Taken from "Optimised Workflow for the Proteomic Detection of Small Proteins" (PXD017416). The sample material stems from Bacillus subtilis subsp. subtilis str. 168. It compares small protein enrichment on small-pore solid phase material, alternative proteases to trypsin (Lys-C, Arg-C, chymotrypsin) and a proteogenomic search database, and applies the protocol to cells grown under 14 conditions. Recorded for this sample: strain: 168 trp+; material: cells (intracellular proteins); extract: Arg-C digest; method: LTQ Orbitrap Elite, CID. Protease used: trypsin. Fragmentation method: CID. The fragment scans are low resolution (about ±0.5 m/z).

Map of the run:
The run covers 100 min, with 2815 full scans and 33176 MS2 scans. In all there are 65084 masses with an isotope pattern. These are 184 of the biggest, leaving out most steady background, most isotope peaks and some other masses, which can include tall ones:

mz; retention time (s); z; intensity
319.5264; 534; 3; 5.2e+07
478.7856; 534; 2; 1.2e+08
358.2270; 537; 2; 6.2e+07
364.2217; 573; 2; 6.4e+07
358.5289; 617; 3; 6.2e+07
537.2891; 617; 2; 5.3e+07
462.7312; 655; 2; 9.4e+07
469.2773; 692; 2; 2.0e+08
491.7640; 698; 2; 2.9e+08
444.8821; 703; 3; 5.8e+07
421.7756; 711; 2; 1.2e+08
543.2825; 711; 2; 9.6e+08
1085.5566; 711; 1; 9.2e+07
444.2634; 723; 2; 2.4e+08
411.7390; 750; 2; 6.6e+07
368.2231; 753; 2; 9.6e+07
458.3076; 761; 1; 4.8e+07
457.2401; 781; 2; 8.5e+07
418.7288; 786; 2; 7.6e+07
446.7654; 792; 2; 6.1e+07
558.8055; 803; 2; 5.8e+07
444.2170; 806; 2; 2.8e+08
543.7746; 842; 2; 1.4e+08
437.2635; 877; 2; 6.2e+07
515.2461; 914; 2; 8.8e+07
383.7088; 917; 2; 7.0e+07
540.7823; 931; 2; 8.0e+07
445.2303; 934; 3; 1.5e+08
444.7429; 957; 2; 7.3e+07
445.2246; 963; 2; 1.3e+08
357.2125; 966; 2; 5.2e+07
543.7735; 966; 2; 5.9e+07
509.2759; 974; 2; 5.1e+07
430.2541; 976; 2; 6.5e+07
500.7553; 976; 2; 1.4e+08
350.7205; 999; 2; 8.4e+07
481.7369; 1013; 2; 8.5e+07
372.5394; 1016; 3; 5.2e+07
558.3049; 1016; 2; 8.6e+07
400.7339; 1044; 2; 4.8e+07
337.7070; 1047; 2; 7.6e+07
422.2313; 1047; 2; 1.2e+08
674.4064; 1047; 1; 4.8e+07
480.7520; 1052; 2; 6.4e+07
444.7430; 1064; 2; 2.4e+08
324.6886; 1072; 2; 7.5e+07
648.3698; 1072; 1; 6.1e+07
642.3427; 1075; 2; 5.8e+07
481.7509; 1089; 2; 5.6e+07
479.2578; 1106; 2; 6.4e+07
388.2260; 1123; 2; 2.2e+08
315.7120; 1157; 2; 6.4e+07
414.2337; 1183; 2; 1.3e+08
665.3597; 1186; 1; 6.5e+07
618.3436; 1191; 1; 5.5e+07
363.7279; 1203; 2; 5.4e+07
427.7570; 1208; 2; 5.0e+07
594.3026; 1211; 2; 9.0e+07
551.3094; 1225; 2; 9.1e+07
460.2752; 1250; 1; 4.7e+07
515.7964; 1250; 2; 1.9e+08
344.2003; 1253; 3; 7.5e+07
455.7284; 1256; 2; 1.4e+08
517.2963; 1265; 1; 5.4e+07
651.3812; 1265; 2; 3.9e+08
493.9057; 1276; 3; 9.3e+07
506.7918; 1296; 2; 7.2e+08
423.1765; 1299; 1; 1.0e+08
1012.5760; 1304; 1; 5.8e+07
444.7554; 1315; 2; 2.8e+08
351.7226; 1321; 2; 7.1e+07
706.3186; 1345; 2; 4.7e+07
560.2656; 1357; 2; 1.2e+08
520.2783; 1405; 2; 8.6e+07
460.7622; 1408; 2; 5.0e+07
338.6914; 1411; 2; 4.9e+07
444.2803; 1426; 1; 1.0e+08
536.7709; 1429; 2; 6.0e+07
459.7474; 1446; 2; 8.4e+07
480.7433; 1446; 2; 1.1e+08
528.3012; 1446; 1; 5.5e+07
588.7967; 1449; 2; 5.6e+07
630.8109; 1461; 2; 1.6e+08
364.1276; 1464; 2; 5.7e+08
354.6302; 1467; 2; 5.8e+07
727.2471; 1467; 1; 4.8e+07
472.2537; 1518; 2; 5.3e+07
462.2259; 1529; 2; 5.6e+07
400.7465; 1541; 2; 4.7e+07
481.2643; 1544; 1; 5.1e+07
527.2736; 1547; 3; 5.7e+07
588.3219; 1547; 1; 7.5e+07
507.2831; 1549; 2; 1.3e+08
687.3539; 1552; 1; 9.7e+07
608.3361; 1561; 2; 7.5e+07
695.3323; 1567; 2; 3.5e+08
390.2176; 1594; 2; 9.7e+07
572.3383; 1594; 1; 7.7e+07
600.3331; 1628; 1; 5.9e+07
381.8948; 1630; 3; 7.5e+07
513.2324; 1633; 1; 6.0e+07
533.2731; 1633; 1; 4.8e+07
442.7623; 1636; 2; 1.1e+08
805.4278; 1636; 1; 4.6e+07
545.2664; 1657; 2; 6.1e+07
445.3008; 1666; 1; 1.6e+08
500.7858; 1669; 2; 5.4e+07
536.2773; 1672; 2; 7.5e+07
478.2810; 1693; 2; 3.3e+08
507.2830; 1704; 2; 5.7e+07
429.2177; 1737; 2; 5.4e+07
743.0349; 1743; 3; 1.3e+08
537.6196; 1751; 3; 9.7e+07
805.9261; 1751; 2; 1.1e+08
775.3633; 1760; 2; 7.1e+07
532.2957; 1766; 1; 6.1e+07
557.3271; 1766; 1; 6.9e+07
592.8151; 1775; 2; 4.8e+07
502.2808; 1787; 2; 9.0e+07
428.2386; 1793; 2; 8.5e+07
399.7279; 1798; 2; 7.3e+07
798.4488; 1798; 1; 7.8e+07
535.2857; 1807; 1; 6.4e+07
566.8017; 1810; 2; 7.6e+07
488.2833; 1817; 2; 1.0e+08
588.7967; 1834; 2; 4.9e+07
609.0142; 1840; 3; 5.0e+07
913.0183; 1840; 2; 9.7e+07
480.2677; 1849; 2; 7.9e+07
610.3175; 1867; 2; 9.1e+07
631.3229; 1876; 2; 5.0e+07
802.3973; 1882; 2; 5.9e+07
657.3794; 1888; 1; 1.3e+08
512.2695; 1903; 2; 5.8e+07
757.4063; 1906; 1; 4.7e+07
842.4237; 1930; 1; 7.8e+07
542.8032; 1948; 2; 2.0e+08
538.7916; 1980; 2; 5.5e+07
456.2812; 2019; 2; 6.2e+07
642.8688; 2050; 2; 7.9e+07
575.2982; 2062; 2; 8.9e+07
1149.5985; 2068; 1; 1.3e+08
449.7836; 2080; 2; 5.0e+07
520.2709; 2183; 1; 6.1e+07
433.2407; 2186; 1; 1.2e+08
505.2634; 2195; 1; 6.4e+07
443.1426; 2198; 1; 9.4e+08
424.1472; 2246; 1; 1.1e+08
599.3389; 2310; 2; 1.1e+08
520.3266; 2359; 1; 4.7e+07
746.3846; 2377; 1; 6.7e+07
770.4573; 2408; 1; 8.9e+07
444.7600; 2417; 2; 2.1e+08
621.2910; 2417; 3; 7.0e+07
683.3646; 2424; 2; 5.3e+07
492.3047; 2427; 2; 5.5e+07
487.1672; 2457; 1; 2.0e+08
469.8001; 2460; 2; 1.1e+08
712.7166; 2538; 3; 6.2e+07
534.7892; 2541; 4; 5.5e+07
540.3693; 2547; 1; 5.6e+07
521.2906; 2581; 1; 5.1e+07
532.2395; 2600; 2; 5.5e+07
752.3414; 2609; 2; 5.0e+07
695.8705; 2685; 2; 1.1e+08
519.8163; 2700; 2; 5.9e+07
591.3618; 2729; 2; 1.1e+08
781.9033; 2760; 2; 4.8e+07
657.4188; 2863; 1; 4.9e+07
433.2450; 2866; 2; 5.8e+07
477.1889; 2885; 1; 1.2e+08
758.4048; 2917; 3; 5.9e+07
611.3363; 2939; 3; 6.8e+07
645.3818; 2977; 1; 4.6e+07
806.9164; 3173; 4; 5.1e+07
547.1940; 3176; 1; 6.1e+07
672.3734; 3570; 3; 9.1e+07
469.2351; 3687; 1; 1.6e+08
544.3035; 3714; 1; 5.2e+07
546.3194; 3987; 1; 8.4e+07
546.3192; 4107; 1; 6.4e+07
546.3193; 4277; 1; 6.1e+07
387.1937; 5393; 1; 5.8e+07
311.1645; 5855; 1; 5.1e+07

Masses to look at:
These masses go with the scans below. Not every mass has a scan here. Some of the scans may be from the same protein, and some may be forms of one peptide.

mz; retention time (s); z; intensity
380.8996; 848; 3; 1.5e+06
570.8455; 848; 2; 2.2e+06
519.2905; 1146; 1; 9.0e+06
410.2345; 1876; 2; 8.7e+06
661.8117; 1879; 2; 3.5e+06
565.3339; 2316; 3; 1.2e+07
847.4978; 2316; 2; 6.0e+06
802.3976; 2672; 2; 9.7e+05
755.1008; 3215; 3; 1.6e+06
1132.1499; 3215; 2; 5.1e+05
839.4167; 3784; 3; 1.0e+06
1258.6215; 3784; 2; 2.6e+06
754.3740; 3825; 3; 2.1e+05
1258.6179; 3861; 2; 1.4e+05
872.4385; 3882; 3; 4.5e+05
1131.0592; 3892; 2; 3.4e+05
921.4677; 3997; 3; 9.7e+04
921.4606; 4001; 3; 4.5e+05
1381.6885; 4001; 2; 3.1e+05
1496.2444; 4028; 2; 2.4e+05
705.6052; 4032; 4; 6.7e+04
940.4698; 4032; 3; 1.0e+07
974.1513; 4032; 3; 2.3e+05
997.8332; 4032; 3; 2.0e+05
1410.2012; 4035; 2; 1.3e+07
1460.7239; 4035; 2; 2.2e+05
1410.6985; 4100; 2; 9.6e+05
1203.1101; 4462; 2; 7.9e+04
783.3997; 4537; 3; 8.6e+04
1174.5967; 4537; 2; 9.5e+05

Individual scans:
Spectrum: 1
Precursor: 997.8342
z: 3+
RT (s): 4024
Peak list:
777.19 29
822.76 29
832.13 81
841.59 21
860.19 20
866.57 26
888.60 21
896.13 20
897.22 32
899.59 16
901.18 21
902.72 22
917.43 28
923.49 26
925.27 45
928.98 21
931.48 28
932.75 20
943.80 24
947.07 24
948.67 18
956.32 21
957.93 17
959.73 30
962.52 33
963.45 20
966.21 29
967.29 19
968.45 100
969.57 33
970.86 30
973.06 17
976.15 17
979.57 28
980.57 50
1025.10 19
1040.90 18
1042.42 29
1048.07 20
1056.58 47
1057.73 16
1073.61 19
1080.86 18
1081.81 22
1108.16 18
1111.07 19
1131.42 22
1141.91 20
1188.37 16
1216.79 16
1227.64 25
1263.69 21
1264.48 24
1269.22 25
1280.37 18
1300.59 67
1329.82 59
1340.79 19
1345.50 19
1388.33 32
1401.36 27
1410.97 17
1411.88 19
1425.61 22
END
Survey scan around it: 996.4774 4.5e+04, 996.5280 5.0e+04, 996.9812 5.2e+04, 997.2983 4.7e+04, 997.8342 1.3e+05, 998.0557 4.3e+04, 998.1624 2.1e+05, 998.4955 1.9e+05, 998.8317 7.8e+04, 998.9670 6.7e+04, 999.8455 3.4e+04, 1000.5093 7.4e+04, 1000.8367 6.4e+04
Annotation: 968.45 [y17++] | 832.13 [y15++] | 1329.82 [b13] | 1056.58 [b11] | 777.19 [y7] | 1401.36 [b26++] | 1081.81 [y19++] | 1131.42 [y10] | 888.60 [y16++] | 1025.10 [y18++] | 1108.16 [b21++] | 1057.73 [b11 isotope]
Suggested sequence: GFVAPSGVDLIC(cam)IPAFTDIQIDGEERTA (fairly high)
From: Stage V sporulation protein S (spoVS, P45693)

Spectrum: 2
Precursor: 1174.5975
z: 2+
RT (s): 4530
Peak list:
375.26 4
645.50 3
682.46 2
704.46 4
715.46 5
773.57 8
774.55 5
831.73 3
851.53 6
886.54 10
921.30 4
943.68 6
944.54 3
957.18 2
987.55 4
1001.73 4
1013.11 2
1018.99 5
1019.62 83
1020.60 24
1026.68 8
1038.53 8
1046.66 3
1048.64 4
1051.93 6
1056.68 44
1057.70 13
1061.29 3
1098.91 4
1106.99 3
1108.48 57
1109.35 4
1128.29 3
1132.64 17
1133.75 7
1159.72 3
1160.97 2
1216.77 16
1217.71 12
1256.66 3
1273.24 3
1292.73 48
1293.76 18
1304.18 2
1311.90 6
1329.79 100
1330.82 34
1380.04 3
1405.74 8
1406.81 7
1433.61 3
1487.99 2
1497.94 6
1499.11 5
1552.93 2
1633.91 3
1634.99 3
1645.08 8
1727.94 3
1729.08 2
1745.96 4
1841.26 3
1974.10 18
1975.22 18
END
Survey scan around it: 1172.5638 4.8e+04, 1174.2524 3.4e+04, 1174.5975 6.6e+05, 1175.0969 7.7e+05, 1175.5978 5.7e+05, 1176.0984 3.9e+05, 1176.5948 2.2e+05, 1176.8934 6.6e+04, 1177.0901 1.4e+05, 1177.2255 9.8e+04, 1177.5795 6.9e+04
Annotation: 1329.79 [b13] | 1019.62 [y9] | 1292.73 [y11] | 1056.68 [b11] | 1330.82 [b13 isotope] | 1020.60 [y9 isotope] | 1974.10 [y18 or b19] | 1293.76 [y11 isotope] | 1132.64 [y10] | 1216.77 [b12] | 1057.70 [b11 isotope] | 1217.71 [b12 isotope] | 1645.08 [b16] | 1405.74 [y12] | 1406.81 [y12 isotope] | 1133.75 [y10 isotope] | 943.68 [b10] | 1497.94 [b15] | 851.53 [y7] | 1311.90 [b13-H2O] | 1499.11 [b15 isotope] | 715.46 [b8] | 704.46 [y6] | 1001.73 [y9-H2O] | 1745.96 [b17] | 1633.91 [y14] | 944.54 [b10 isotope] | 1634.99 [y14 isotope] | 1727.94 [b17-H2O] | 1729.08 [b17-H2O isotope]
Suggested sequence: GFVAPSGVDLIC(cam)IPAFTDIQID (fairly high)
From: Stage V sporulation protein S (spoVS, P45693)

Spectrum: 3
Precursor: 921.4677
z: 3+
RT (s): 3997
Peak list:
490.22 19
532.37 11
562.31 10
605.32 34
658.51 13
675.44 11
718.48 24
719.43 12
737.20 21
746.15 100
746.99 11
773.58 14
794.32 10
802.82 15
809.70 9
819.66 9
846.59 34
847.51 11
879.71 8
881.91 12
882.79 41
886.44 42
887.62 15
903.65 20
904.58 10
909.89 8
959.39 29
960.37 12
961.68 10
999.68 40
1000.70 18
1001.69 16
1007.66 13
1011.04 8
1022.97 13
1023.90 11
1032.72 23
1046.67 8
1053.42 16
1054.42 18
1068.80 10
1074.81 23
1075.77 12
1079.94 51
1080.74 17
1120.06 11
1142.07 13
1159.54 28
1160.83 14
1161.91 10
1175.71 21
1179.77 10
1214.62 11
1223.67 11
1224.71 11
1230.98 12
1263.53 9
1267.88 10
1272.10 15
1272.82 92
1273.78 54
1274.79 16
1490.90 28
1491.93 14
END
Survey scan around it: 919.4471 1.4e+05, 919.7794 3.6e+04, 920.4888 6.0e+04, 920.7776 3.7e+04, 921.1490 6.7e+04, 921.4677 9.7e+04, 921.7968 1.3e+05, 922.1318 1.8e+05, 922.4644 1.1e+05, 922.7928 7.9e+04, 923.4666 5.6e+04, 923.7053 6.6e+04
Annotation: 746.15 [y13++] | 1272.82 [b12] | 1273.78 [b12 isotope] | 1079.94 [b20++] | 886.44 [b9] | 882.79 [y15++] | 999.68 [b10] | 605.32 [y5] | 846.59 [y7] | 959.39 [b18++ or y8] | 1490.90 [y13] | 1159.54 [b11] | 718.48 [y6] | 1074.81 [y9] | 1175.71 [y10] | 490.22 [y4] | 1000.70 [b10 isotope] | 1053.42 [y18++] | 802.82 [y14++] | 887.62 [b9 isotope] | 1491.93 [y13 isotope] | 773.58 [b8] | 658.51 [b7] | 719.43 [y6 isotope] | 1075.77 [y9 isotope] | 847.51 [y7 isotope]
Suggested sequence: FVAPSGVDLIC(cam)IPAFTDIQIDGEER (high)
From: Stage V sporulation protein S (spoVS, P45693)

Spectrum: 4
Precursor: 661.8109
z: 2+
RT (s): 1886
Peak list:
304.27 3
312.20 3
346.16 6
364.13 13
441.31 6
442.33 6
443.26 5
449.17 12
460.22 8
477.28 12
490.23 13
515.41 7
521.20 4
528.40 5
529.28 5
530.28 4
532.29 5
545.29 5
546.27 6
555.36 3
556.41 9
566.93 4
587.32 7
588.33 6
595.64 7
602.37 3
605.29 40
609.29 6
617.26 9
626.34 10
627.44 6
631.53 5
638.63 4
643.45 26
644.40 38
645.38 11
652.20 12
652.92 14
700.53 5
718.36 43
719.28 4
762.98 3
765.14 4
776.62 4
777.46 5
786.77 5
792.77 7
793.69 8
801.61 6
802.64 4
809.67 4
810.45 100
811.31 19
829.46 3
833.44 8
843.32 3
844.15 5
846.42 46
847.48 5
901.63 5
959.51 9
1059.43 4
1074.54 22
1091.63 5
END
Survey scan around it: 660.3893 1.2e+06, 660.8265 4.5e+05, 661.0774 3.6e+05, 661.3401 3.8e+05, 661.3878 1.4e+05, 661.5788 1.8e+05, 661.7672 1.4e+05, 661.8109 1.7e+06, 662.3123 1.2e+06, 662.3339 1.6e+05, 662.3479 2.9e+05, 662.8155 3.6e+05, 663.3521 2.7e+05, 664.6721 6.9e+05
Compared with scan 3, this peptide measures about 1439.77 Da lighter. Shared peaks include that scan's y4, y5, y6, y7 and y9.
Annotation: 846.42 [y7] | 718.36 [y6] | 605.29 [y5] | 1074.54 [y9] | 652.92 [parent-H2O++] | 490.23 [y4] | 364.13 [b3] | 449.17 [a4] | 477.28 [b4] | 959.51 [y8] | 460.22 [b4-NH3] | 833.44 [b7] | 346.16 [b3-H2O] | 847.48 [y7 isotope] | 719.28 [y6 isotope] | 829.46 [y7-NH3] | 304.27 [y2]
Suggested sequence: FTDIQIDGEER (high)
From: Stage V sporulation protein S (spoVS, P45693)

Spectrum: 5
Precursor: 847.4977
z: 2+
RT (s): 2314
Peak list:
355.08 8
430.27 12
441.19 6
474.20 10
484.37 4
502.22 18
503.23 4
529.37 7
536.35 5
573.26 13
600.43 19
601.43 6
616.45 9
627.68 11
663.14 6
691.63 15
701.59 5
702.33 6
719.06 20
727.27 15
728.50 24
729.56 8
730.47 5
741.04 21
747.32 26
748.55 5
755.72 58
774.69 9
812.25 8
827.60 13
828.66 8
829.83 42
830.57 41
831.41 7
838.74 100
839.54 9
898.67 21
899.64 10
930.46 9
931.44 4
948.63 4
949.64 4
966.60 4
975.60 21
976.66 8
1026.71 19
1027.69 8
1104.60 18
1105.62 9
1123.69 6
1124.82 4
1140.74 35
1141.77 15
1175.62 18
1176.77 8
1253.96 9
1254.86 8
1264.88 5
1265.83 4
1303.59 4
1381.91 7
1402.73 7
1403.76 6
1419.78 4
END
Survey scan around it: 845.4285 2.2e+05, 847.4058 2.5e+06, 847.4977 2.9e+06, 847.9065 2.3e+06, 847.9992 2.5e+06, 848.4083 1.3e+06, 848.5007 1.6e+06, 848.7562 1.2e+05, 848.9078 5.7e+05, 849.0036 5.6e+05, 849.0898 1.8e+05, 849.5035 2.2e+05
Annotation: 838.74 [parent-H2O++] | 755.72 [y16++] | 1140.74 [y11] | 728.50 [y7] | 898.67 [y9] | 1026.71 [y10] | 600.43 [y6] | 1141.77 [y11 isotope] | 691.63 [y14++] | 727.27 [y15++] | 827.60 [y8] | 430.27 [y4] | 627.68 [y12++] | 899.64 [y9 isotope] | 1253.96 [y12] | 729.56 [y7 isotope] | 812.25 [y17++] | 1254.86 [y12 isotope] | 828.66 [y8 isotope] | 1027.69 [y10 isotope] | 1381.91 [y14] | 529.37 [y5] | 601.43 [y6 isotope] | 441.19 [b6] | 663.14 [y13++] | 1123.69 [y11-NH3] | 536.35 [b7-H2O] | 1264.88 [b14] | 966.60 [b11] | 949.64 [b11-NH3] | 948.63 [b11-H2O] | 1265.83 [b14 isotope] | 1124.82 [y11-NH3 isotope]
Suggested sequence: AIGAGALNQAVKAVAIAR (high)
From: Stage V sporulation protein S (spoVS, P45693)

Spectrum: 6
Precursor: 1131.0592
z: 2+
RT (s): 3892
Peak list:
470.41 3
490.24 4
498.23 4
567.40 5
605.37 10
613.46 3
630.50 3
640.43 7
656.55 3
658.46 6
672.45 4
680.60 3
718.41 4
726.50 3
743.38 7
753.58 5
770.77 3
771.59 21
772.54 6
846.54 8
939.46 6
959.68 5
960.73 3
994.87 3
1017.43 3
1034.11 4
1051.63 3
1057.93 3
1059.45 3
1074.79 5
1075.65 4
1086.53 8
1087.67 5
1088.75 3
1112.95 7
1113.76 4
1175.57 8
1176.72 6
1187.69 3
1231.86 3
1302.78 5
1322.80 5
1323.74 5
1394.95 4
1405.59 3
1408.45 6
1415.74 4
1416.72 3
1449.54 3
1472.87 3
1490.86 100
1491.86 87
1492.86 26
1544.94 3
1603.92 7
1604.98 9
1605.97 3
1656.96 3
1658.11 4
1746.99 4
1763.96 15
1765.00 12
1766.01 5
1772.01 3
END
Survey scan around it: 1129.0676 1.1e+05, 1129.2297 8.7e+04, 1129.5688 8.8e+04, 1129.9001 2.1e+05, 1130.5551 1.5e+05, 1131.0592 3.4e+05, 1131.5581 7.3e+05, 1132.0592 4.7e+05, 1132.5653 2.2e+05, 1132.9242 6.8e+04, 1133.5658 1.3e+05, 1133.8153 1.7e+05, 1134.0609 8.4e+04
Compared with scan 3, this peptide measures about 501.28 Da lighter. Recurring here: that scan's y4, y5, y6, y7, y10 and y13. Shifted by that mass: that scan's b11 to 658.46 (b6 here), b12 to 771.59 (b7 here).
Annotation: 1490.86 [y13] | 1491.86 [y13 isotope] | 771.59 [b7] | 1763.96 [y15] | 1765.00 [y15 isotope] | 605.37 [y5] | 1604.98 [y14 isotope] | 1175.57 [y10] | 846.54 [y7] | 1603.92 [y14] | 640.43 [b6-H2O] | 1176.72 [y10 isotope] | 772.54 [b7 isotope] | 658.46 [b6] | 1302.78 [b12] | 1322.80 [y11] | 1323.74 [y11 isotope] | 753.58 [b7-H2O] | 959.68 [y8] | 1415.74 [b13] | 718.41 [y6] | 1658.11 [b15 isotope] | 1746.99 [y15-NH3] | 490.24 [y4] | 1656.96 [b15] | 470.41 [a5] | 960.73 [y8 isotope] | 1416.72 [b13 isotope] | 1472.87 [y13-H2O] | 1772.01 [b16] | 1187.69 [b11] | 630.50 [a6]
Suggested sequence: GVDLIC(cam)IPAFTDIQIDGEER (high)
From: Stage V sporulation protein S (spoVS, P45693)

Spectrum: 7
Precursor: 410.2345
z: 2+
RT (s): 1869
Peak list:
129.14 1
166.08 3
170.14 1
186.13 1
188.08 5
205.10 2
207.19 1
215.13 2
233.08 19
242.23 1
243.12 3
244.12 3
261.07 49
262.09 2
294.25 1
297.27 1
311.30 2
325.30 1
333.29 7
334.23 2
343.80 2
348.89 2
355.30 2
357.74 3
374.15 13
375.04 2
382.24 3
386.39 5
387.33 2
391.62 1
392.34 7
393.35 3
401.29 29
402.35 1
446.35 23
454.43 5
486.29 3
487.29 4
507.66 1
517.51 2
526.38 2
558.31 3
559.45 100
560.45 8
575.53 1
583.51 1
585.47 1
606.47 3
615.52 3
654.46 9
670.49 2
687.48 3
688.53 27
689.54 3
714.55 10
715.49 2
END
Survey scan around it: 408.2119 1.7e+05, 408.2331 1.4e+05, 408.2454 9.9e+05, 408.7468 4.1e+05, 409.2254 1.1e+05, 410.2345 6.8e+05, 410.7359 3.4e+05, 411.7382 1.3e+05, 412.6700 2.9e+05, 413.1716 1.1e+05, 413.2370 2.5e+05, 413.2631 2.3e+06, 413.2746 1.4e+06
Annotation: 559.45 [y5] | 261.07 [b2] | 401.29 [parent-H2O++] | 688.53 [y6] | 446.35 [y4] | 233.08 [a2] | 374.15 [b3] | 714.55 [b6] | 560.45 [y5 isotope] | 333.29 [y3] | 487.29 [b4] | 689.54 [y6 isotope] | 243.12 [b2-H2O] | 615.52 [b5] | 715.49 [b6 isotope] | 375.04 [b3 isotope]
Suggested sequence: MEILKVS (high)
From: Stage V sporulation protein S (spoVS, P45693)

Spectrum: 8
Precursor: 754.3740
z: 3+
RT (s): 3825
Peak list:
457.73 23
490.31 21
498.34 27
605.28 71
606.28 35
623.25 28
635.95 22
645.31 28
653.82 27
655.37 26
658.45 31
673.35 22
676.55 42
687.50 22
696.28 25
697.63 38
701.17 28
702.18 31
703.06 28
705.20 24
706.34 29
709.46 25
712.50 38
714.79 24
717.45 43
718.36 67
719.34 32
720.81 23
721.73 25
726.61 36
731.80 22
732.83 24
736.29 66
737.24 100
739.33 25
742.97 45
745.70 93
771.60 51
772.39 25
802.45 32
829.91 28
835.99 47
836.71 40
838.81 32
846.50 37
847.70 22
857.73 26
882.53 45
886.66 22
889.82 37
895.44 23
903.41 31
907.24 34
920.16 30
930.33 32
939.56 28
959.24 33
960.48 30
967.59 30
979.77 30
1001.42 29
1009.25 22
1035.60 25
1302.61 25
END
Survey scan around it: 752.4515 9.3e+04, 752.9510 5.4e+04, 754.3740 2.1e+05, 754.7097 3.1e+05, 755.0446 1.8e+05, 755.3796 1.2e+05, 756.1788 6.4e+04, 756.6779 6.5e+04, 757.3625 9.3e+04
The same neutral mass as scan 6, in a different charge state. Shared peaks include scan 6's b6, b7, b12, y4, y5, y6 and y7.
Annotation: 745.70 [y13++] | 605.28 [y5] | 718.36 [y6] | 771.60 [b7] | 882.53 [y15++] | 697.63 [y12++] | 846.50 [y7] | 606.28 [y5 isotope] | 719.34 [y6 isotope] | 802.45 [y14++] | 658.45 [b6] | 979.77 [b18++] | 939.56 [b9] | 498.34 [b5] | 1302.61 [b12] | 886.66 [b16++] | 490.31 [y4]
Suggested sequence: GVDLIC(cam)IPAFTDIQIDGEER (high)
From: Stage V sporulation protein S (spoVS, P45693)

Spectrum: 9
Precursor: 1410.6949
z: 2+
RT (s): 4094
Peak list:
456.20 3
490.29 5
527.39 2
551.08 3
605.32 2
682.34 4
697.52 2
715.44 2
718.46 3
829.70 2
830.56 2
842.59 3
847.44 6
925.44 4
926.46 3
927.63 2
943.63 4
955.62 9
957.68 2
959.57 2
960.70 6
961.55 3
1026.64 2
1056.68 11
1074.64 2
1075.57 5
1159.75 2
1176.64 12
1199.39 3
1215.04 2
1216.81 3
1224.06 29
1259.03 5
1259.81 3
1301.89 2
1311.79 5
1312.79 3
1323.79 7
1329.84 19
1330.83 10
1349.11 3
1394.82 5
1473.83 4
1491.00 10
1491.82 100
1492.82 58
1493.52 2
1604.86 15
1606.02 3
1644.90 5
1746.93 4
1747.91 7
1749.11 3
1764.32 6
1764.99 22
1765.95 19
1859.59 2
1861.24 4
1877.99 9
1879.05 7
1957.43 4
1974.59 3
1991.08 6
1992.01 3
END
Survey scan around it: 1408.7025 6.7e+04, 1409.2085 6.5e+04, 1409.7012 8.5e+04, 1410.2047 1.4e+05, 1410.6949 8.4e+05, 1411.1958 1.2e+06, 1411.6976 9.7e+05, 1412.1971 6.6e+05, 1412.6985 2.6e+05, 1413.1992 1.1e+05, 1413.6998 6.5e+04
Relative to scan 3, the neutral mass is about 57.99 Da heavier. Recurring here: scan 3's y4, y5 and y6.
Annotation: 1491.82 [y13] | 1492.82 [y13 isotope] | 1224.06 [y22++] | 1764.99 [y15] | 1329.84 [b13] | 1765.95 [y15 isotope] | 1604.86 [y14] | 1176.64 [y10] | 1056.68 [b11] | 1330.83 [b13 isotope] | 1877.99 [y16] | 1879.05 [y16 isotope] | 1323.79 [y11] | 1747.91 [y15-NH3] | 960.70 [y8] | 1991.08 [y17] | 847.44 [y7] | 490.29 [y4] | 1075.57 [y9] | 1644.90 [b16] | 1311.79 [b13-H2O] | 1394.82 [y12] | 1746.93 [y15-H2O] | 925.44 [b10-H2O] | 1473.83 [y13-H2O] | 943.63 [b10] | 1606.02 [y14 isotope] | 1992.01 [y17 isotope] | 1216.81 [b12] | 961.55 [y8 isotope] | 926.46 [b10-H2O isotope] | 718.46 [y6] | 715.44 [b8] | 605.32 [y5] | 697.52 [b8-H2O]
Suggested sequence: GFVAPSGVDLIC(cam)IPAFTDIQ(deam)IDGEER (high)
From: Stage V sporulation protein S (spoVS, P45693)

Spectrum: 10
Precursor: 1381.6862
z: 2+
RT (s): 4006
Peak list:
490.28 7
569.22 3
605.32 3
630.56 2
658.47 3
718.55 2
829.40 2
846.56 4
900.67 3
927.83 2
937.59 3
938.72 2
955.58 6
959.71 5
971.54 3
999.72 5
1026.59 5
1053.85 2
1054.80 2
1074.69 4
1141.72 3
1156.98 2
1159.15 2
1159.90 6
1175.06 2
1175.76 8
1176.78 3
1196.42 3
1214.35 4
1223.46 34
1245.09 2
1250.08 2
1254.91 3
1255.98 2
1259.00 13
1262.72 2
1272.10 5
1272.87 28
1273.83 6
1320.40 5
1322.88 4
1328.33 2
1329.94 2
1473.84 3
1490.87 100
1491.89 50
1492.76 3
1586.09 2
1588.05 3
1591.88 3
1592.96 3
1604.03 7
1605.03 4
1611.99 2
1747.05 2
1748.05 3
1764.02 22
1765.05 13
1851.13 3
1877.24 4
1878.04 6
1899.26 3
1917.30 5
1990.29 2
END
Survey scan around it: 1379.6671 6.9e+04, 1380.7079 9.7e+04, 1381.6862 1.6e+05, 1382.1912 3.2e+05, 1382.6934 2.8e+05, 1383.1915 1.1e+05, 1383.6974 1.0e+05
The same neutral mass as scan 3, at another charge and at about the same time. The peaks in common include that scan's b12, y4, y5, y6, y7, y9, y10 and y13.
Annotation: 1490.87 [y13] | 1491.89 [y13 isotope] | 1223.46 [y22++] | 1272.87 [b12] | 1764.02 [y15] | 1259.00 [y23++] | 1765.05 [y15 isotope] | 1175.76 [y10] | 1604.03 [y14] | 490.28 [y4] | 1159.90 [b11] | 1878.04 [y16 isotope] | 1273.83 [b12 isotope] | 959.71 [y8] | 999.72 [b10] | 1917.30 [b18] | 1877.24 [y16] | 1074.69 [y9] | 1605.03 [y14 isotope] | 1322.88 [y11] | 846.56 [y7] | 1473.84 [y13-NH3] | 605.32 [y5] | 1254.91 [b12-H2O] | 1588.05 [b15] | 1141.72 [b11-H2O] | 658.47 [b7] | 1899.26 [b18-H2O] | 1176.78 [y10 isotope] | 1990.29 [y17] | 1255.98 [b12-H2O isotope] | 718.55 [y6] | 1747.05 [y15-NH3] | 1586.09 [y14-H2O] | 630.56 [a7]
Suggested sequence: FVAPSGVDLIC(cam)IPAFTDIQIDGEER (high)
From: Stage V sporulation protein S (spoVS, P45693)

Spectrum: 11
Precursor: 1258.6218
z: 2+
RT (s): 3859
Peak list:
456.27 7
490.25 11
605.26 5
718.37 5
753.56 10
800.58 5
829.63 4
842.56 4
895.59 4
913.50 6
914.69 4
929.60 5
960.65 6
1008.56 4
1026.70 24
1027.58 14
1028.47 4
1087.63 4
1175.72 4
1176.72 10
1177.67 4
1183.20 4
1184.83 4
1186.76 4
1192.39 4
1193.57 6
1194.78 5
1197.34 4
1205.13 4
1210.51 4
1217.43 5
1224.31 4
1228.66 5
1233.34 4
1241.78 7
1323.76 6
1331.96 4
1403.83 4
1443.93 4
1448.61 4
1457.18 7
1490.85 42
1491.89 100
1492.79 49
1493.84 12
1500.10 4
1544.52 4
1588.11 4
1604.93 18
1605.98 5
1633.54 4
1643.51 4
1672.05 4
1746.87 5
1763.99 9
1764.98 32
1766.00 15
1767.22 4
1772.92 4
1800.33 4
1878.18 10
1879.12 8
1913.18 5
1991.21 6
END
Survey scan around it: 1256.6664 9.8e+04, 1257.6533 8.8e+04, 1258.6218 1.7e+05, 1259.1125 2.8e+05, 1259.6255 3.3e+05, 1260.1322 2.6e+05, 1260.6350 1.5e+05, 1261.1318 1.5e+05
Relative to scan 10, the neutral mass is about 246.13 Da lighter. Recurring here: scan 10's y4, y5, y6, y10, y13 and y15. Moved by the same mass: scan 10's b10 to 753.56 (b8 here), b11 to 913.50 (b9 here), b12 to 1026.70 (b10 here).
Annotation: 1490.85 [y13] | 1026.70 [b10] | 1027.58 [b10 isotope] | 490.25 [y4] | 753.56 [b8] | 1176.72 [b12-H2O] | 1763.99 [y15] | 1323.76 [b13-H2O] | 913.50 [b9] | 718.37 [y6] | 605.26 [y5] | 1746.87 [y15-NH3] | 1194.78 [b12] | 895.59 [b9-H2O] | 1177.67 [b12-H2O isotope] | 1175.72 [y10] | 1008.56 [b10-H2O] | 914.69 [b9 isotope]
Suggested sequence: APSGVDLIC(cam)IPAFTDIQIDGEER (fairly high)
From: Stage V sporulation protein S (spoVS, P45693)

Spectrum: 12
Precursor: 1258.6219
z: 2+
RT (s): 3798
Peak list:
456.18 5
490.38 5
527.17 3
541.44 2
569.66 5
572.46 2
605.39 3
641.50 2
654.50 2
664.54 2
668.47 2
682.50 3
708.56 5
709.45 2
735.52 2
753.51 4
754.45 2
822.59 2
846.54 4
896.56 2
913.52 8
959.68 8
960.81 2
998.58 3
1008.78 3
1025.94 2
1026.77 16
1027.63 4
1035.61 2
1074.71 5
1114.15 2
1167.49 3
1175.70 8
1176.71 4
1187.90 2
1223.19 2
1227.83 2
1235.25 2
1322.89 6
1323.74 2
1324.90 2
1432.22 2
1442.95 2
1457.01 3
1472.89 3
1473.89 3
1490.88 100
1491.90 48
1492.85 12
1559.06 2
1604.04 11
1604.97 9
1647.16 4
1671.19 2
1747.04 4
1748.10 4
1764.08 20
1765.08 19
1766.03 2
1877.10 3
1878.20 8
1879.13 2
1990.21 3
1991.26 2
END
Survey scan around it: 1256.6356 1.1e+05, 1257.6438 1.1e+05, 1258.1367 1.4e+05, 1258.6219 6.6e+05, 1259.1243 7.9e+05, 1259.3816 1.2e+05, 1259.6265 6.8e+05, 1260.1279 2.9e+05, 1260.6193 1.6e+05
Same precursor as scan 11. Shared peaks include scan 11's b8, b9, b10, y4, y5, y10, y13 and y15.
Annotation: 1490.88 [y13] | 1491.90 [y13 isotope] | 1764.08 [y15] | 1765.08 [y15 isotope] | 1026.77 [b10] | 1604.04 [y14] | 1604.97 [y14 isotope] | 959.68 [y8] | 1175.70 [y10] | 913.52 [b9] | 1322.89 [y11] | 490.38 [y4] | 1074.71 [y9] | 1747.04 [y15-NH3] | 1027.63 [b10 isotope] | 846.54 [y7] | 753.51 [b8] | 1748.10 [y15-NH3 isotope] | 1473.89 [y13-NH3] | 1008.78 [b10-H2O] | 605.39 [y5] | 1472.89 [y13-H2O] | 1877.10 [y16] | 1990.21 [y17] | 998.58 [a10] | 1223.19 [y22++] | 1671.19 [b16] | 754.45 [b8 isotope] | 960.81 [y8 isotope] | 1991.26 [y17 isotope] | 1442.95 [b14] | 735.52 [b8-H2O]
Suggested sequence: APSGVDLIC(cam)IPAFTDIQIDGEER (high)
From: Stage V sporulation protein S (spoVS, P45693)

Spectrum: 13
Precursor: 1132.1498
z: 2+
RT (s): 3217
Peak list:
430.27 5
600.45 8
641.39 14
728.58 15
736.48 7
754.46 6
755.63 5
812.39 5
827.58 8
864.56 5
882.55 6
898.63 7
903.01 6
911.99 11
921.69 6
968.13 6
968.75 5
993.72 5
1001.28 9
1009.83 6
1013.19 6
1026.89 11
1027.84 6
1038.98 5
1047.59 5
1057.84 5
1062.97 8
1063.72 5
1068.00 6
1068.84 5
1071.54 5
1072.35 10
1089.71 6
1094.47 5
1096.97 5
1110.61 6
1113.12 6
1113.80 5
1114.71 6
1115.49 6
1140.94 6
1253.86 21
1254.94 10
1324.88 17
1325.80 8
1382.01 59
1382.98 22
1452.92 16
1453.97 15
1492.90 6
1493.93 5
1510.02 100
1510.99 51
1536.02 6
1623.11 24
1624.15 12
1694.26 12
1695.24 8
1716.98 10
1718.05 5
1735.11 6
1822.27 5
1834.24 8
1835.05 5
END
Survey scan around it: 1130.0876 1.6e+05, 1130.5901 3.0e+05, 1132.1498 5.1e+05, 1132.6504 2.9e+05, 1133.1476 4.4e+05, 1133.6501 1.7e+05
Against scan 5, this peptide measures about 569.30 Da heavier. Recurring here: that scan's y6, y7, y8, y9, y10, y11, y12 and y14. Moved by the same mass, divided by the ion's charge: scan 5's b11 to 1536.02 (b17 here), b14 to 1834.24 (b20 here), y12++ to 911.99 (y19++ here).
Annotation: 1510.02 [y16] | 1382.01 [y14] | 1510.99 [y16 isotope] | 1623.11 [y17] | 1382.98 [y14 isotope] | 1253.86 [y12] | 1324.88 [y13] | 1452.92 [y15] | 1453.97 [y15 isotope] | 728.58 [y7] | 641.39 [b7] | 1694.26 [y18] | 1624.15 [y17 isotope] | 911.99 [y19++] | 1026.89 [y10] | 1254.94 [y12 isotope] | 1716.98 [b19-H2O] | 600.45 [y6] | 1325.80 [y13 isotope] | 1834.24 [b20] | 827.58 [y8] | 1695.24 [y18 isotope] | 898.63 [y9] | 736.48 [b8-H2O] | 882.55 [b10] | 754.46 [b8] | 1140.94 [y11] | 1735.11 [b19] | 921.69 [b11-H2O] | 1027.84 [y10 isotope] | 1536.02 [b17] | 968.13 [y20++] | 1492.90 [y16-NH3] | 993.72 [b12-NH3] | 430.27 [y4] | 1493.93 [y16-NH3 isotope] | 1822.27 [y19] | 864.56 [b10-H2O] | 1835.05 [b20 isotope]
Suggested sequence: GAAEIQAIGAGALNQAVKAVAIAR (high)
From: Stage V sporulation protein S (spoVS, P45693)

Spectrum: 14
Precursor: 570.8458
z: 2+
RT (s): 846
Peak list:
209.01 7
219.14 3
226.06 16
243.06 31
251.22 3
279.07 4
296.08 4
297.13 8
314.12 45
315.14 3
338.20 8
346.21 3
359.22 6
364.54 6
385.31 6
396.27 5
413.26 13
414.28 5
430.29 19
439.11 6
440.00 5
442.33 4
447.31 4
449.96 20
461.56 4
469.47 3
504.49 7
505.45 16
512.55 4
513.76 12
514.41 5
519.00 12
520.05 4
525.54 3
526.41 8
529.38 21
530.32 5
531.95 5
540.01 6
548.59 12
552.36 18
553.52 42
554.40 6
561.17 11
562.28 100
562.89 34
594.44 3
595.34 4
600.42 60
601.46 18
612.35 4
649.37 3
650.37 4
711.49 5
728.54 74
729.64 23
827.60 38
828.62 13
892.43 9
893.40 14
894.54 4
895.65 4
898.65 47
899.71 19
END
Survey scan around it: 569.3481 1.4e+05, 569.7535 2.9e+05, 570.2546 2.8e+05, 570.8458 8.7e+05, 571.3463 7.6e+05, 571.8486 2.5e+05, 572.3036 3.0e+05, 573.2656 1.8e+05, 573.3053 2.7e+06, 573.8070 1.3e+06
Relative to scan 5, the neutral mass is about 553.30 Da lighter. Recurring here: scan 5's y4, y5, y6, y7, y8 and y9. Shifted by that mass: that scan's b11 to 413.26 (b4 here).
Annotation: 562.28 [parent-H2O++] | 728.54 [y7] | 600.42 [y6] | 898.65 [y9] | 314.12 [b3] | 827.60 [y8] | 243.06 [b2] | 729.64 [y7 isotope] | 529.38 [y5] | 449.96 [y9++] | 430.29 [y4] | 899.71 [y9 isotope] | 601.46 [y6 isotope] | 226.06 [b2-NH3] | 828.62 [y8 isotope] | 413.26 [b4] | 297.13 [b3-NH3] | 359.22 [y3] | 385.31 [a4] | 396.27 [b4-NH3] | 530.32 [y5 isotope] | 895.65 [b9] | 612.35 [b6] | 296.08 [b3-H2O] | 595.34 [b6-NH3] | 594.44 [b6-H2O]
Suggested sequence: NQAVKAVAIAR (high)
From: Stage V sporulation protein S (spoVS, P45693)

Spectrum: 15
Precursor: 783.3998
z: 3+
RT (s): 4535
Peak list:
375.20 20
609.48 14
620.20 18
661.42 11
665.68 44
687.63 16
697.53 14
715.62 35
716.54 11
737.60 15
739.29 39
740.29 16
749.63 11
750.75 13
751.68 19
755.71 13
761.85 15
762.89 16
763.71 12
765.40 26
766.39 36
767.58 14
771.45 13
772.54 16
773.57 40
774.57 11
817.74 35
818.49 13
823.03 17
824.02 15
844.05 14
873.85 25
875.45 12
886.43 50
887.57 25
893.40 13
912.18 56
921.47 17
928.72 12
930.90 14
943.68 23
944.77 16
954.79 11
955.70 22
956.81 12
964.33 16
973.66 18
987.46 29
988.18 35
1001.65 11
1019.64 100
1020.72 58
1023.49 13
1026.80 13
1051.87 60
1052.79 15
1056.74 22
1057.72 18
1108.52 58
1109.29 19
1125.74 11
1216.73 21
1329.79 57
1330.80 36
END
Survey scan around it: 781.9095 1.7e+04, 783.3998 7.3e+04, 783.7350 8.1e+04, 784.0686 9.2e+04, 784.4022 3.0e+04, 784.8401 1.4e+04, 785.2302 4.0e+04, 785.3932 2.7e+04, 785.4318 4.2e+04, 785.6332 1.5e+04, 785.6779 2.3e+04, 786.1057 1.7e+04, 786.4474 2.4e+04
The same neutral mass as scan 2, in a different charge state and at about the same time. Shared peaks include that scan's b8, b10, b11, b12, b13 and y9.
Annotation: 1019.64 [y9] | 1051.87 [b20++] | 1020.72 [y9 isotope] | 1108.52 [b21++] | 1329.79 [b13] | 665.68 [b13++] | 1330.80 [b13 isotope] | 715.62 [b8] | 873.85 [b17++] | 943.68 [b10] | 1056.74 [b11] | 1216.73 [b12] | 375.20 [y3 or b4] | 1057.72 [b11 isotope] | 823.03 [b16++] | 944.77 [b10 isotope] | 697.53 [b8-H2O] | 1001.65 [y9-H2O] | 749.63 [b15++] | 716.54 [b8 isotope]
Suggested sequence: GFVAPSGVDLIC(cam)IPAFTDIQID (fairly high)
From: Stage V sporulation protein S (spoVS, P45693)

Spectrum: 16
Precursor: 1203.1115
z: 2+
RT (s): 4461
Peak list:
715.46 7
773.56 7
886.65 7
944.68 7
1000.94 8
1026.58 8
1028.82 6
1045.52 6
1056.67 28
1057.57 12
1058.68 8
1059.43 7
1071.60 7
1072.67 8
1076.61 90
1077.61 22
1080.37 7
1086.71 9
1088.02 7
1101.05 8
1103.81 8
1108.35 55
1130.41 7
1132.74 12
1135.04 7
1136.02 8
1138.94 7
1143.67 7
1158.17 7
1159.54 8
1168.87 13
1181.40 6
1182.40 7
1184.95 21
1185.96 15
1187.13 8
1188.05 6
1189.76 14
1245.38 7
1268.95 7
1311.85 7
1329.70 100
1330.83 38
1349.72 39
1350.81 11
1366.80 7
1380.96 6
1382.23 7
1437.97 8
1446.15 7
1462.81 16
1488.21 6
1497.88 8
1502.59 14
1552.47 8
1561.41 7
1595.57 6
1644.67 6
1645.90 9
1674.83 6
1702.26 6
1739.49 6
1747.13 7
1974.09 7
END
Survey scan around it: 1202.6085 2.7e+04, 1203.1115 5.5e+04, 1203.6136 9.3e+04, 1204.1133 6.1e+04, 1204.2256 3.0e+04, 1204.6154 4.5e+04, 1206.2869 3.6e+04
Against scan 2, the neutral mass is about 57.03 Da heavier. Shared peaks include that scan's b8, b11, b13 and b15. Shifted by that mass: that scan's y9 to 1076.61 (y10 here), y10 to 1189.76 (y11 here), y11 to 1349.72 (y12 here), y12 to 1462.81 (y13 here).
Annotation: 1329.70 [b13] | 1076.61 [y10] | 1349.72 [y12] | 1330.83 [b13 isotope] | 1056.67 [b11] | 1077.61 [y10 isotope] | 1462.81 [y13] | 1189.76 [y11] | 1057.57 [b11 isotope] | 1350.81 [y12 isotope] | 1497.88 [b15] | 1311.85 [b13-H2O] | 1974.09 [b19] | 715.46 [b8]
Suggested sequence: GFVAPSGVDLIC(cam)IPAFTDIQIDG (fairly high)
From: Stage V sporulation protein S (spoVS, P45693)

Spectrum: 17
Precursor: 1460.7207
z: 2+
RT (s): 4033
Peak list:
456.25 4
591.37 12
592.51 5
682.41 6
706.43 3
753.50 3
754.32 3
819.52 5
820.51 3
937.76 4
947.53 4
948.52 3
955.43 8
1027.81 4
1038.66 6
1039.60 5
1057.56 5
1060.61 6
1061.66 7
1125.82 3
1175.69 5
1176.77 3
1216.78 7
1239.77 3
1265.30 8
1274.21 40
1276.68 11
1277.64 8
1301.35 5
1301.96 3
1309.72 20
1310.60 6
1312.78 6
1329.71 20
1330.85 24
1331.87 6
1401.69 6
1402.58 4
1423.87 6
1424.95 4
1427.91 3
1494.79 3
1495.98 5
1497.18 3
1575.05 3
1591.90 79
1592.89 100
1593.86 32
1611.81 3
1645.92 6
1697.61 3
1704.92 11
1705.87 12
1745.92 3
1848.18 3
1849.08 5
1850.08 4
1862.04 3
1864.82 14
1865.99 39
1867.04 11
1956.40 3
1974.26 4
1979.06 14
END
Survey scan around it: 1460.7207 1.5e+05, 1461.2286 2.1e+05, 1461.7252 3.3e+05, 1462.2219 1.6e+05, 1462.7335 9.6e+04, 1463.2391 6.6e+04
Compared with scan 1, the neutral mass is about 71.05 Da lighter. Shared peaks include scan 1's b13. Moved by the same mass: that scan's y7 to 706.43 (y6 here), y10 to 1060.61 (y9 here).
Annotation: 1591.90 [y14] | 1329.71 [b13] | 1864.82 [y16] | 591.37 [y5] | 1705.87 [y15 isotope] | 1276.68 [y11] | 1704.92 [y15] | 1277.64 [y11 isotope] | 1060.61 [y9] | 1038.66 [b11-H2O] | 1312.78 [b13-NH3] | 592.51 [y5 isotope] | 819.52 [y7] | 1175.69 [y10] | 947.53 [y8] | 1494.79 [y13] | 1176.77 [y10 isotope] | 1745.92 [b17] | 820.51 [y7 isotope] | 706.43 [y6] | 948.52 [y8 isotope]
Suggested sequence: GFVAPSGVDLIC(cam)IPAFTDIQIDGEERT (high)
From: Stage V sporulation protein S (spoVS, P45693)

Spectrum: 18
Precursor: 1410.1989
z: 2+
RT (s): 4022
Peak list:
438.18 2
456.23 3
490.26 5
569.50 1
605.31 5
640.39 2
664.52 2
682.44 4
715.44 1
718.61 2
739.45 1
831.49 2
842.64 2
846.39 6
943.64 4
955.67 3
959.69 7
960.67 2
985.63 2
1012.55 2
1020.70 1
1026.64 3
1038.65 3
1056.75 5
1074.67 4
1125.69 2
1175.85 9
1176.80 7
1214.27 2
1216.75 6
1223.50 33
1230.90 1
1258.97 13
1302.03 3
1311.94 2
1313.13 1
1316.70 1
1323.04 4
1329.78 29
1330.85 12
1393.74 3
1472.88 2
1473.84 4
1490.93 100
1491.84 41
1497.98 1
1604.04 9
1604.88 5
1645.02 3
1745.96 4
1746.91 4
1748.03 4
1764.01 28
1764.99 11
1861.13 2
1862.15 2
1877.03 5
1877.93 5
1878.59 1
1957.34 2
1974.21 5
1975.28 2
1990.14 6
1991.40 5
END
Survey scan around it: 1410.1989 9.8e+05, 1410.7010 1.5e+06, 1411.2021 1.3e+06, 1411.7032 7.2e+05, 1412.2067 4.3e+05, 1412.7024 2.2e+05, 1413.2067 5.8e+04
Compared with scan 9, this peptide measures about 0.99 Da lighter. Shared peaks include scan 9's b10, b12, b13, b16, y4 and y5.
Annotation: 1490.93 [y13] | 1491.84 [y13 isotope] | 1223.50 [y22++] | 1329.78 [b13] | 1764.01 [y15] | 1258.97 [y23++] | 1330.85 [b13 isotope] | 1764.99 [y15 isotope] | 1175.85 [y10] | 1604.04 [y14] | 959.69 [y8] | 1176.80 [y10 isotope] | 1990.14 [y17] | 1216.75 [b12] | 846.39 [y7] | 1604.88 [y14 isotope] | 1877.03 [y16] | 490.26 [y4] | 1974.21 [b19] | 605.31 [y5] | 1877.93 [y16 isotope] | 1074.67 [y9] | 943.64 [b10] | 1473.84 [y13-NH3] | 1038.65 [b11-H2O] | 1393.74 [y12] | 1645.02 [b16] | 1862.15 [b18 isotope] | 1311.94 [b13-H2O] | 960.67 [y8 isotope] | 1975.28 [b19 isotope] | 1861.13 [b18] | 1497.98 [b15] | 1313.13 [b13-H2O isotope]
Suggested sequence: GFVAPSGVDLIC(cam)IPAFTDIQIDGEER (high)
From: Stage V sporulation protein S (spoVS, P45693)

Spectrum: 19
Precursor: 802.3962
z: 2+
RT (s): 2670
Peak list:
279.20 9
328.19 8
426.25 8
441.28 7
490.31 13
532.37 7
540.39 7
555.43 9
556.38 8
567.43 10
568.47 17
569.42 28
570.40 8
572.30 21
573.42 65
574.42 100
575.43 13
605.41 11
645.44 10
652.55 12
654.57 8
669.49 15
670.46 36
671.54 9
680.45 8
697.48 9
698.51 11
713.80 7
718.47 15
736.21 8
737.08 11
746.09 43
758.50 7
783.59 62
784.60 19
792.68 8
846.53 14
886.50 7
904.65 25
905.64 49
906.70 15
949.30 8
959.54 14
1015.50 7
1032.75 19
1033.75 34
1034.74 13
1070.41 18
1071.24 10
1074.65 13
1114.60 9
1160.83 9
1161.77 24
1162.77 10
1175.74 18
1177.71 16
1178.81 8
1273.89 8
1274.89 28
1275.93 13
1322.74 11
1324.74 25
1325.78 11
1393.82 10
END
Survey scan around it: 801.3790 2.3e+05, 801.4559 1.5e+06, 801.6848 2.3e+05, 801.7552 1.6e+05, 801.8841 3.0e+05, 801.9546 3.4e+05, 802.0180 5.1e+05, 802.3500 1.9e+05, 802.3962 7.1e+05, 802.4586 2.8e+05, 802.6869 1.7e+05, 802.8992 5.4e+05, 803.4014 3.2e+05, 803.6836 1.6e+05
Relative to scan 4, the neutral mass is about 281.17 Da heavier. The peaks in common include that scan's y4, y5, y6, y7, y8 and y9. Shifted by that mass: that scan's b3 to 645.44 (b6 here), b4 to 758.50 (b7 here), b7 to 1114.60 (b10 here).
Annotation: 746.09 [y13++] | 1175.74 [y10] | 718.47 [y6] | 846.53 [y7] | 959.54 [y8] | 490.31 [y4] | 1074.65 [y9] | 1322.74 [y11] | 605.41 [y5] | 645.44 [b6] | 1393.82 [y12] | 697.48 [y12++] | 1114.60 [b10] | 758.50 [b7] | 886.50 [b8]
Suggested sequence: IPAFTDIQIDGEER (high)
From: Stage V sporulation protein S (spoVS, P45693)

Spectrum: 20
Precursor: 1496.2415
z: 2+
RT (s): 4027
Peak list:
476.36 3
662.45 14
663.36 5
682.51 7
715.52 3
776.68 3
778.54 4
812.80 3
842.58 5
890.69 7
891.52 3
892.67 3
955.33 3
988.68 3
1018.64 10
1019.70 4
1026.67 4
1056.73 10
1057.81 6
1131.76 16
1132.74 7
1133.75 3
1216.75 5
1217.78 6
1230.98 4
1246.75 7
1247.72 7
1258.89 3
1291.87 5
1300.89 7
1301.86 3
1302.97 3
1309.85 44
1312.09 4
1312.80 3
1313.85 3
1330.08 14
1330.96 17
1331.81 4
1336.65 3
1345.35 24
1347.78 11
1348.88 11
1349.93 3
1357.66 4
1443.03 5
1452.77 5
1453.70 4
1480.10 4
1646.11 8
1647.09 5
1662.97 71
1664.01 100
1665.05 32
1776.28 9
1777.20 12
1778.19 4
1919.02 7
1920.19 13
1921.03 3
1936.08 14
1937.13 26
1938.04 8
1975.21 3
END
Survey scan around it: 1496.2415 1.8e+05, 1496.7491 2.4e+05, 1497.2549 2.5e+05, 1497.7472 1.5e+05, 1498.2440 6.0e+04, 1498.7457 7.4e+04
Against scan 17, this peptide measures about 71.04 Da heavier. Shifted by that mass: that scan's y5 to 662.45 (y6 here), y7 to 890.69 (y8 here), y8 to 1018.64 (y9 here), y9 to 1131.76 (y10 here), y10 to 1246.75 (y11 here).
Annotation: 1662.97 [y15] | 1131.76 [y10] | 662.45 [y6] | 1936.08 [y17] | 1348.88 [y12 isotope] | 1347.78 [y12] | 1056.73 [b11] | 1018.64 [y9] | 1246.75 [y11] | 1919.02 [y17-NH3] | 890.69 [y8] | 1132.74 [y10 isotope] | 1057.81 [b11 isotope] | 663.36 [y6 isotope] | 1216.75 [b12] | 1019.70 [y9 isotope] | 891.52 [y8 isotope] | 1312.80 [b13-NH3] | 1313.85 [b13-NH3 isotope] | 476.36 [y4] | 715.52 [b8]
Suggested sequence: GFVAPSGVDLIC(cam)IPAFTDIQIDGEERTA (fairly high)
From: Stage V sporulation protein S (spoVS, P45693)

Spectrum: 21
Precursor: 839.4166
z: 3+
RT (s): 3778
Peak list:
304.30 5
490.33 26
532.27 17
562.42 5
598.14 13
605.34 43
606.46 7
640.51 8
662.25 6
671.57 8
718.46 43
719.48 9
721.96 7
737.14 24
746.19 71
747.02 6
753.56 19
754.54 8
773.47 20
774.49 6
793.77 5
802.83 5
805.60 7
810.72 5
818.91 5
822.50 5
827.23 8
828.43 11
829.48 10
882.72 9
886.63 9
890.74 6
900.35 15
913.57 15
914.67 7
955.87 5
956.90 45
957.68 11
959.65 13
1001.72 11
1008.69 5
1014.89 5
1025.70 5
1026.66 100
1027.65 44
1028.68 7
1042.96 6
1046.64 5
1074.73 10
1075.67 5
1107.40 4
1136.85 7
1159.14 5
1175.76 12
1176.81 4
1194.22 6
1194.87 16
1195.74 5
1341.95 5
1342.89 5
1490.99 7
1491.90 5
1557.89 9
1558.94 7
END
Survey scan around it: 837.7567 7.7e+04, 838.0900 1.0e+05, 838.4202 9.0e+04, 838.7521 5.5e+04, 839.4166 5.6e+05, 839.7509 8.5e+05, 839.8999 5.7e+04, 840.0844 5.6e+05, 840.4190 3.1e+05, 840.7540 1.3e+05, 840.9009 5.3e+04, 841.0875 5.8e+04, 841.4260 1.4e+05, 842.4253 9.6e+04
The same neutral mass as scan 11, in a different charge state. Recurring here: that scan's b8, b9, b10, b12, y4, y5, y6 and y10.
Annotation: 1026.66 [b10] | 746.19 [y13++] | 956.90 [b18++] | 1027.65 [b10 isotope] | 605.34 [y5] | 718.46 [y6] | 490.33 [y4] | 737.14 [y13-H2O++] | 753.56 [b8] | 1194.87 [b12] | 900.35 [b17++] | 913.57 [b9] | 959.65 [y8] | 598.14 [b12++] | 1175.76 [y10] | 828.43 [y7-H2O] | 1074.73 [y9] | 1557.89 [b15] | 882.72 [y15++] | 719.48 [y6 isotope] | 671.57 [b13++] | 640.51 [b7] | 754.54 [b8 isotope] | 827.23 [b16-H2O++] | 721.96 [b14++] | 1558.94 [b15 isotope] | 914.67 [b9 isotope] | 606.46 [y5 isotope] | 1341.95 [b13] | 1075.67 [y9 isotope] | 1195.74 [b12 isotope] | 304.30 [y2] | 562.42 [b11++] | 1342.89 [b13 isotope] | 1008.69 [b10-H2O] | 1107.40 [b21++]
Suggested sequence: APSGVDLIC(cam)IPAFTDIQIDGEER (high)
From: Stage V sporulation protein S (spoVS, P45693)

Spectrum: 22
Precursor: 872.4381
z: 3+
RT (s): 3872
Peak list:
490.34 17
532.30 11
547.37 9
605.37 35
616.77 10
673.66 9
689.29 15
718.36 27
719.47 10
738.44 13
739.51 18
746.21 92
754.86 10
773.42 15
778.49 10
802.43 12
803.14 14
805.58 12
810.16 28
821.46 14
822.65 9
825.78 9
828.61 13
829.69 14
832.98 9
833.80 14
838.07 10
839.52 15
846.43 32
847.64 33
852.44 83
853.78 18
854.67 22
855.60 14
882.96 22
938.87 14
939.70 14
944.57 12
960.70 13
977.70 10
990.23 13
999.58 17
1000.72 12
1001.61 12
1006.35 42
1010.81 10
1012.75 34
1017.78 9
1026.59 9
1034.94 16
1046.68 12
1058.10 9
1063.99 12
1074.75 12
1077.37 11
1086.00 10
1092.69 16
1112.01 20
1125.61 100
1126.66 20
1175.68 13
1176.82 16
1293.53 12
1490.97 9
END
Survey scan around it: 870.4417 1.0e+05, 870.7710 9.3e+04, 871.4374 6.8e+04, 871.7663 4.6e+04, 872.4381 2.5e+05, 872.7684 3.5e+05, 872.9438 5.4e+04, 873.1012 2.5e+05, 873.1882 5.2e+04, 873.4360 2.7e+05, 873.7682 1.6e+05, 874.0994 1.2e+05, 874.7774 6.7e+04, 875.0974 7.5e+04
Compared with scan 12, this peptide measures about 99.06 Da heavier. Shared peaks include scan 12's y4, y5, y7, y9, y10 and y13. Shifted by that mass: that scan's b8 to 852.44 (b9 here), b9 to 1012.75 (b10 here), b10 to 1125.61 (b11 here).
Annotation: 1125.61 [b11] | 746.21 [y13++] | 852.44 [b9] | 1006.35 [b19++] | 605.37 [y5] | 1012.75 [b10] | 846.43 [y7] | 718.36 [y6] | 1126.66 [b11 isotope] | 739.51 [b8] | 490.34 [y4] | 938.87 [y16++] | 1175.68 [y10] | 802.43 [y14++] | 1063.99 [b20++] | 1074.75 [y9] | 719.47 [y6 isotope] | 1490.97 [y13]
Suggested sequence: VAPSGVDLIC(cam)IPAFTDIQIDGEER (fairly high)
From: Stage V sporulation protein S (spoVS, P45693)

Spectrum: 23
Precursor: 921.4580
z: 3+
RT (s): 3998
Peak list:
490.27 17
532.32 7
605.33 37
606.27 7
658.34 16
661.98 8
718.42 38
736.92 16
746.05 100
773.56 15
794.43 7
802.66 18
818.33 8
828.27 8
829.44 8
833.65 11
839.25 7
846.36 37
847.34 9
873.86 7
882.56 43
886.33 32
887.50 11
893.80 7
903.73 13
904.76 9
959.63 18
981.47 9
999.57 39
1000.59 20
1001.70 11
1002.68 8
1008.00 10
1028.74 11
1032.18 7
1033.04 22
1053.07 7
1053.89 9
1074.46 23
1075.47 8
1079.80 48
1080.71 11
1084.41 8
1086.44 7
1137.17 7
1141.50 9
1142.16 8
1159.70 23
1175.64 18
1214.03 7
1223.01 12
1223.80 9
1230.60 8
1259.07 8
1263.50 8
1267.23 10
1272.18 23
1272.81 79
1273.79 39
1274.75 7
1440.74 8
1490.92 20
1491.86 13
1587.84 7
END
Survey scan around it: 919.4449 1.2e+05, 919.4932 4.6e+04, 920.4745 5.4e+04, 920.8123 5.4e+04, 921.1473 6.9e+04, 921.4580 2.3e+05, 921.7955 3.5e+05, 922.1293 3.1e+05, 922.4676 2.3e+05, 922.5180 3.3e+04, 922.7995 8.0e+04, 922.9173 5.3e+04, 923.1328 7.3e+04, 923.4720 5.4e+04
The same neutral mass as scan 10, at another charge and at about the same time. The peaks in common include that scan's y6, y7, y8, y9, y10, y13, y22++ and y23++.
Annotation: 746.05 [y13++] | 1272.81 [b12] | 1079.80 [b20++] | 882.56 [y15++] | 999.57 [b10] | 1273.79 [b12 isotope] | 718.42 [y6] | 605.33 [y5] | 846.36 [y7] | 886.33 [b9] | 1159.70 [b11] | 1074.46 [y9] | 1000.59 [b10 isotope] | 1490.92 [y13] | 802.66 [y14++] | 959.63 [y8] | 1175.64 [y10] | 490.27 [y4] | 736.92 [y13-H2O++] | 658.34 [b7] | 773.56 [b8] | 1491.86 [y13 isotope] | 1223.01 [y22++] | 887.50 [b9 isotope] | 981.47 [b10-H2O] | 847.34 [y7 isotope] | 1141.50 [b11-H2O] | 1259.07 [y23++] | 1230.60 [b23++] | 1440.74 [b14] | 661.98 [y11++] | 1075.47 [y9 isotope] | 1053.07 [y18++] | 1587.84 [b15] | 1137.17 [b21++] | 893.80 [b17-H2O++] | 606.27 [y5 isotope]
Suggested sequence: FVAPSGVDLIC(cam)IPAFTDIQIDGEER (high)
From: Stage V sporulation protein S (spoVS, P45693)

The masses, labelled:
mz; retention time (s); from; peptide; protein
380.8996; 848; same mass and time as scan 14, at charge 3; NQAVKAVAIAR; spoVS
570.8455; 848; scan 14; NQAVKAVAIAR; spoVS
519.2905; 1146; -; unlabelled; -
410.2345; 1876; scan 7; MEILKVS; spoVS
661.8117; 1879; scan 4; FTDIQIDGEER; spoVS
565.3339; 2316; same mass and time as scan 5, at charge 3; AIGAGALNQAVKAVAIAR; spoVS
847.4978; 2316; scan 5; AIGAGALNQAVKAVAIAR; spoVS
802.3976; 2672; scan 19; IPAFTDIQIDGEER; spoVS
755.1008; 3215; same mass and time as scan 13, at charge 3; GAAEIQAIGAGALNQAVKAVAIAR; spoVS
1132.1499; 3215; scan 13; GAAEIQAIGAGALNQAVKAVAIAR; spoVS
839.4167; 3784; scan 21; APSGVDLIC(cam)IPAFTDIQIDGEER; spoVS
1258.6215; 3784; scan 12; APSGVDLIC(cam)IPAFTDIQIDGEER; spoVS
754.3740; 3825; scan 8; GVDLIC(cam)IPAFTDIQIDGEER; spoVS
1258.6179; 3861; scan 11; APSGVDLIC(cam)IPAFTDIQIDGEER; spoVS
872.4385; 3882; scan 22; VAPSGVDLIC(cam)IPAFTDIQIDGEER; spoVS
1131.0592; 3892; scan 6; GVDLIC(cam)IPAFTDIQIDGEER; spoVS
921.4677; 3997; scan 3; FVAPSGVDLIC(cam)IPAFTDIQIDGEER; spoVS
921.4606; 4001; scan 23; FVAPSGVDLIC(cam)IPAFTDIQIDGEER; spoVS
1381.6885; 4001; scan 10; FVAPSGVDLIC(cam)IPAFTDIQIDGEER; spoVS
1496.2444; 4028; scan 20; GFVAPSGVDLIC(cam)IPAFTDIQIDGEERTA; spoVS
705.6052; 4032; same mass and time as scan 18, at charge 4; GFVAPSGVDLIC(cam)IPAFTDIQIDGEER; spoVS
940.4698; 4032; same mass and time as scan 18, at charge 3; GFVAPSGVDLIC(cam)IPAFTDIQIDGEER; spoVS
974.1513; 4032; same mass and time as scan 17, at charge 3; GFVAPSGVDLIC(cam)IPAFTDIQIDGEERT; spoVS
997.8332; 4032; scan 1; GFVAPSGVDLIC(cam)IPAFTDIQIDGEERTA; spoVS
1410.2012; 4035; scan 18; GFVAPSGVDLIC(cam)IPAFTDIQIDGEER; spoVS
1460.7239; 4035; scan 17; GFVAPSGVDLIC(cam)IPAFTDIQIDGEERT; spoVS
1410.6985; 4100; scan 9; GFVAPSGVDLIC(cam)IPAFTDIQ(deam)IDGEER; spoVS
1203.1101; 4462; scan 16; GFVAPSGVDLIC(cam)IPAFTDIQIDG; spoVS
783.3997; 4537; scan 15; GFVAPSGVDLIC(cam)IPAFTDIQID; spoVS
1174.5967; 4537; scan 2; GFVAPSGVDLIC(cam)IPAFTDIQID; spoVS

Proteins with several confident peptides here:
- Scans 1, 2, 3, 4, 5, 6, 7, 8, 9, 10, 11, 12, 13, 14, 15, 16, 17, 18, 19, 20, 21, 22 and 23: 15 peptides of Stage V sporulation protein S (spoVS, P45693). These scans cover residues 1-7 and 27-78 of its 86 residues.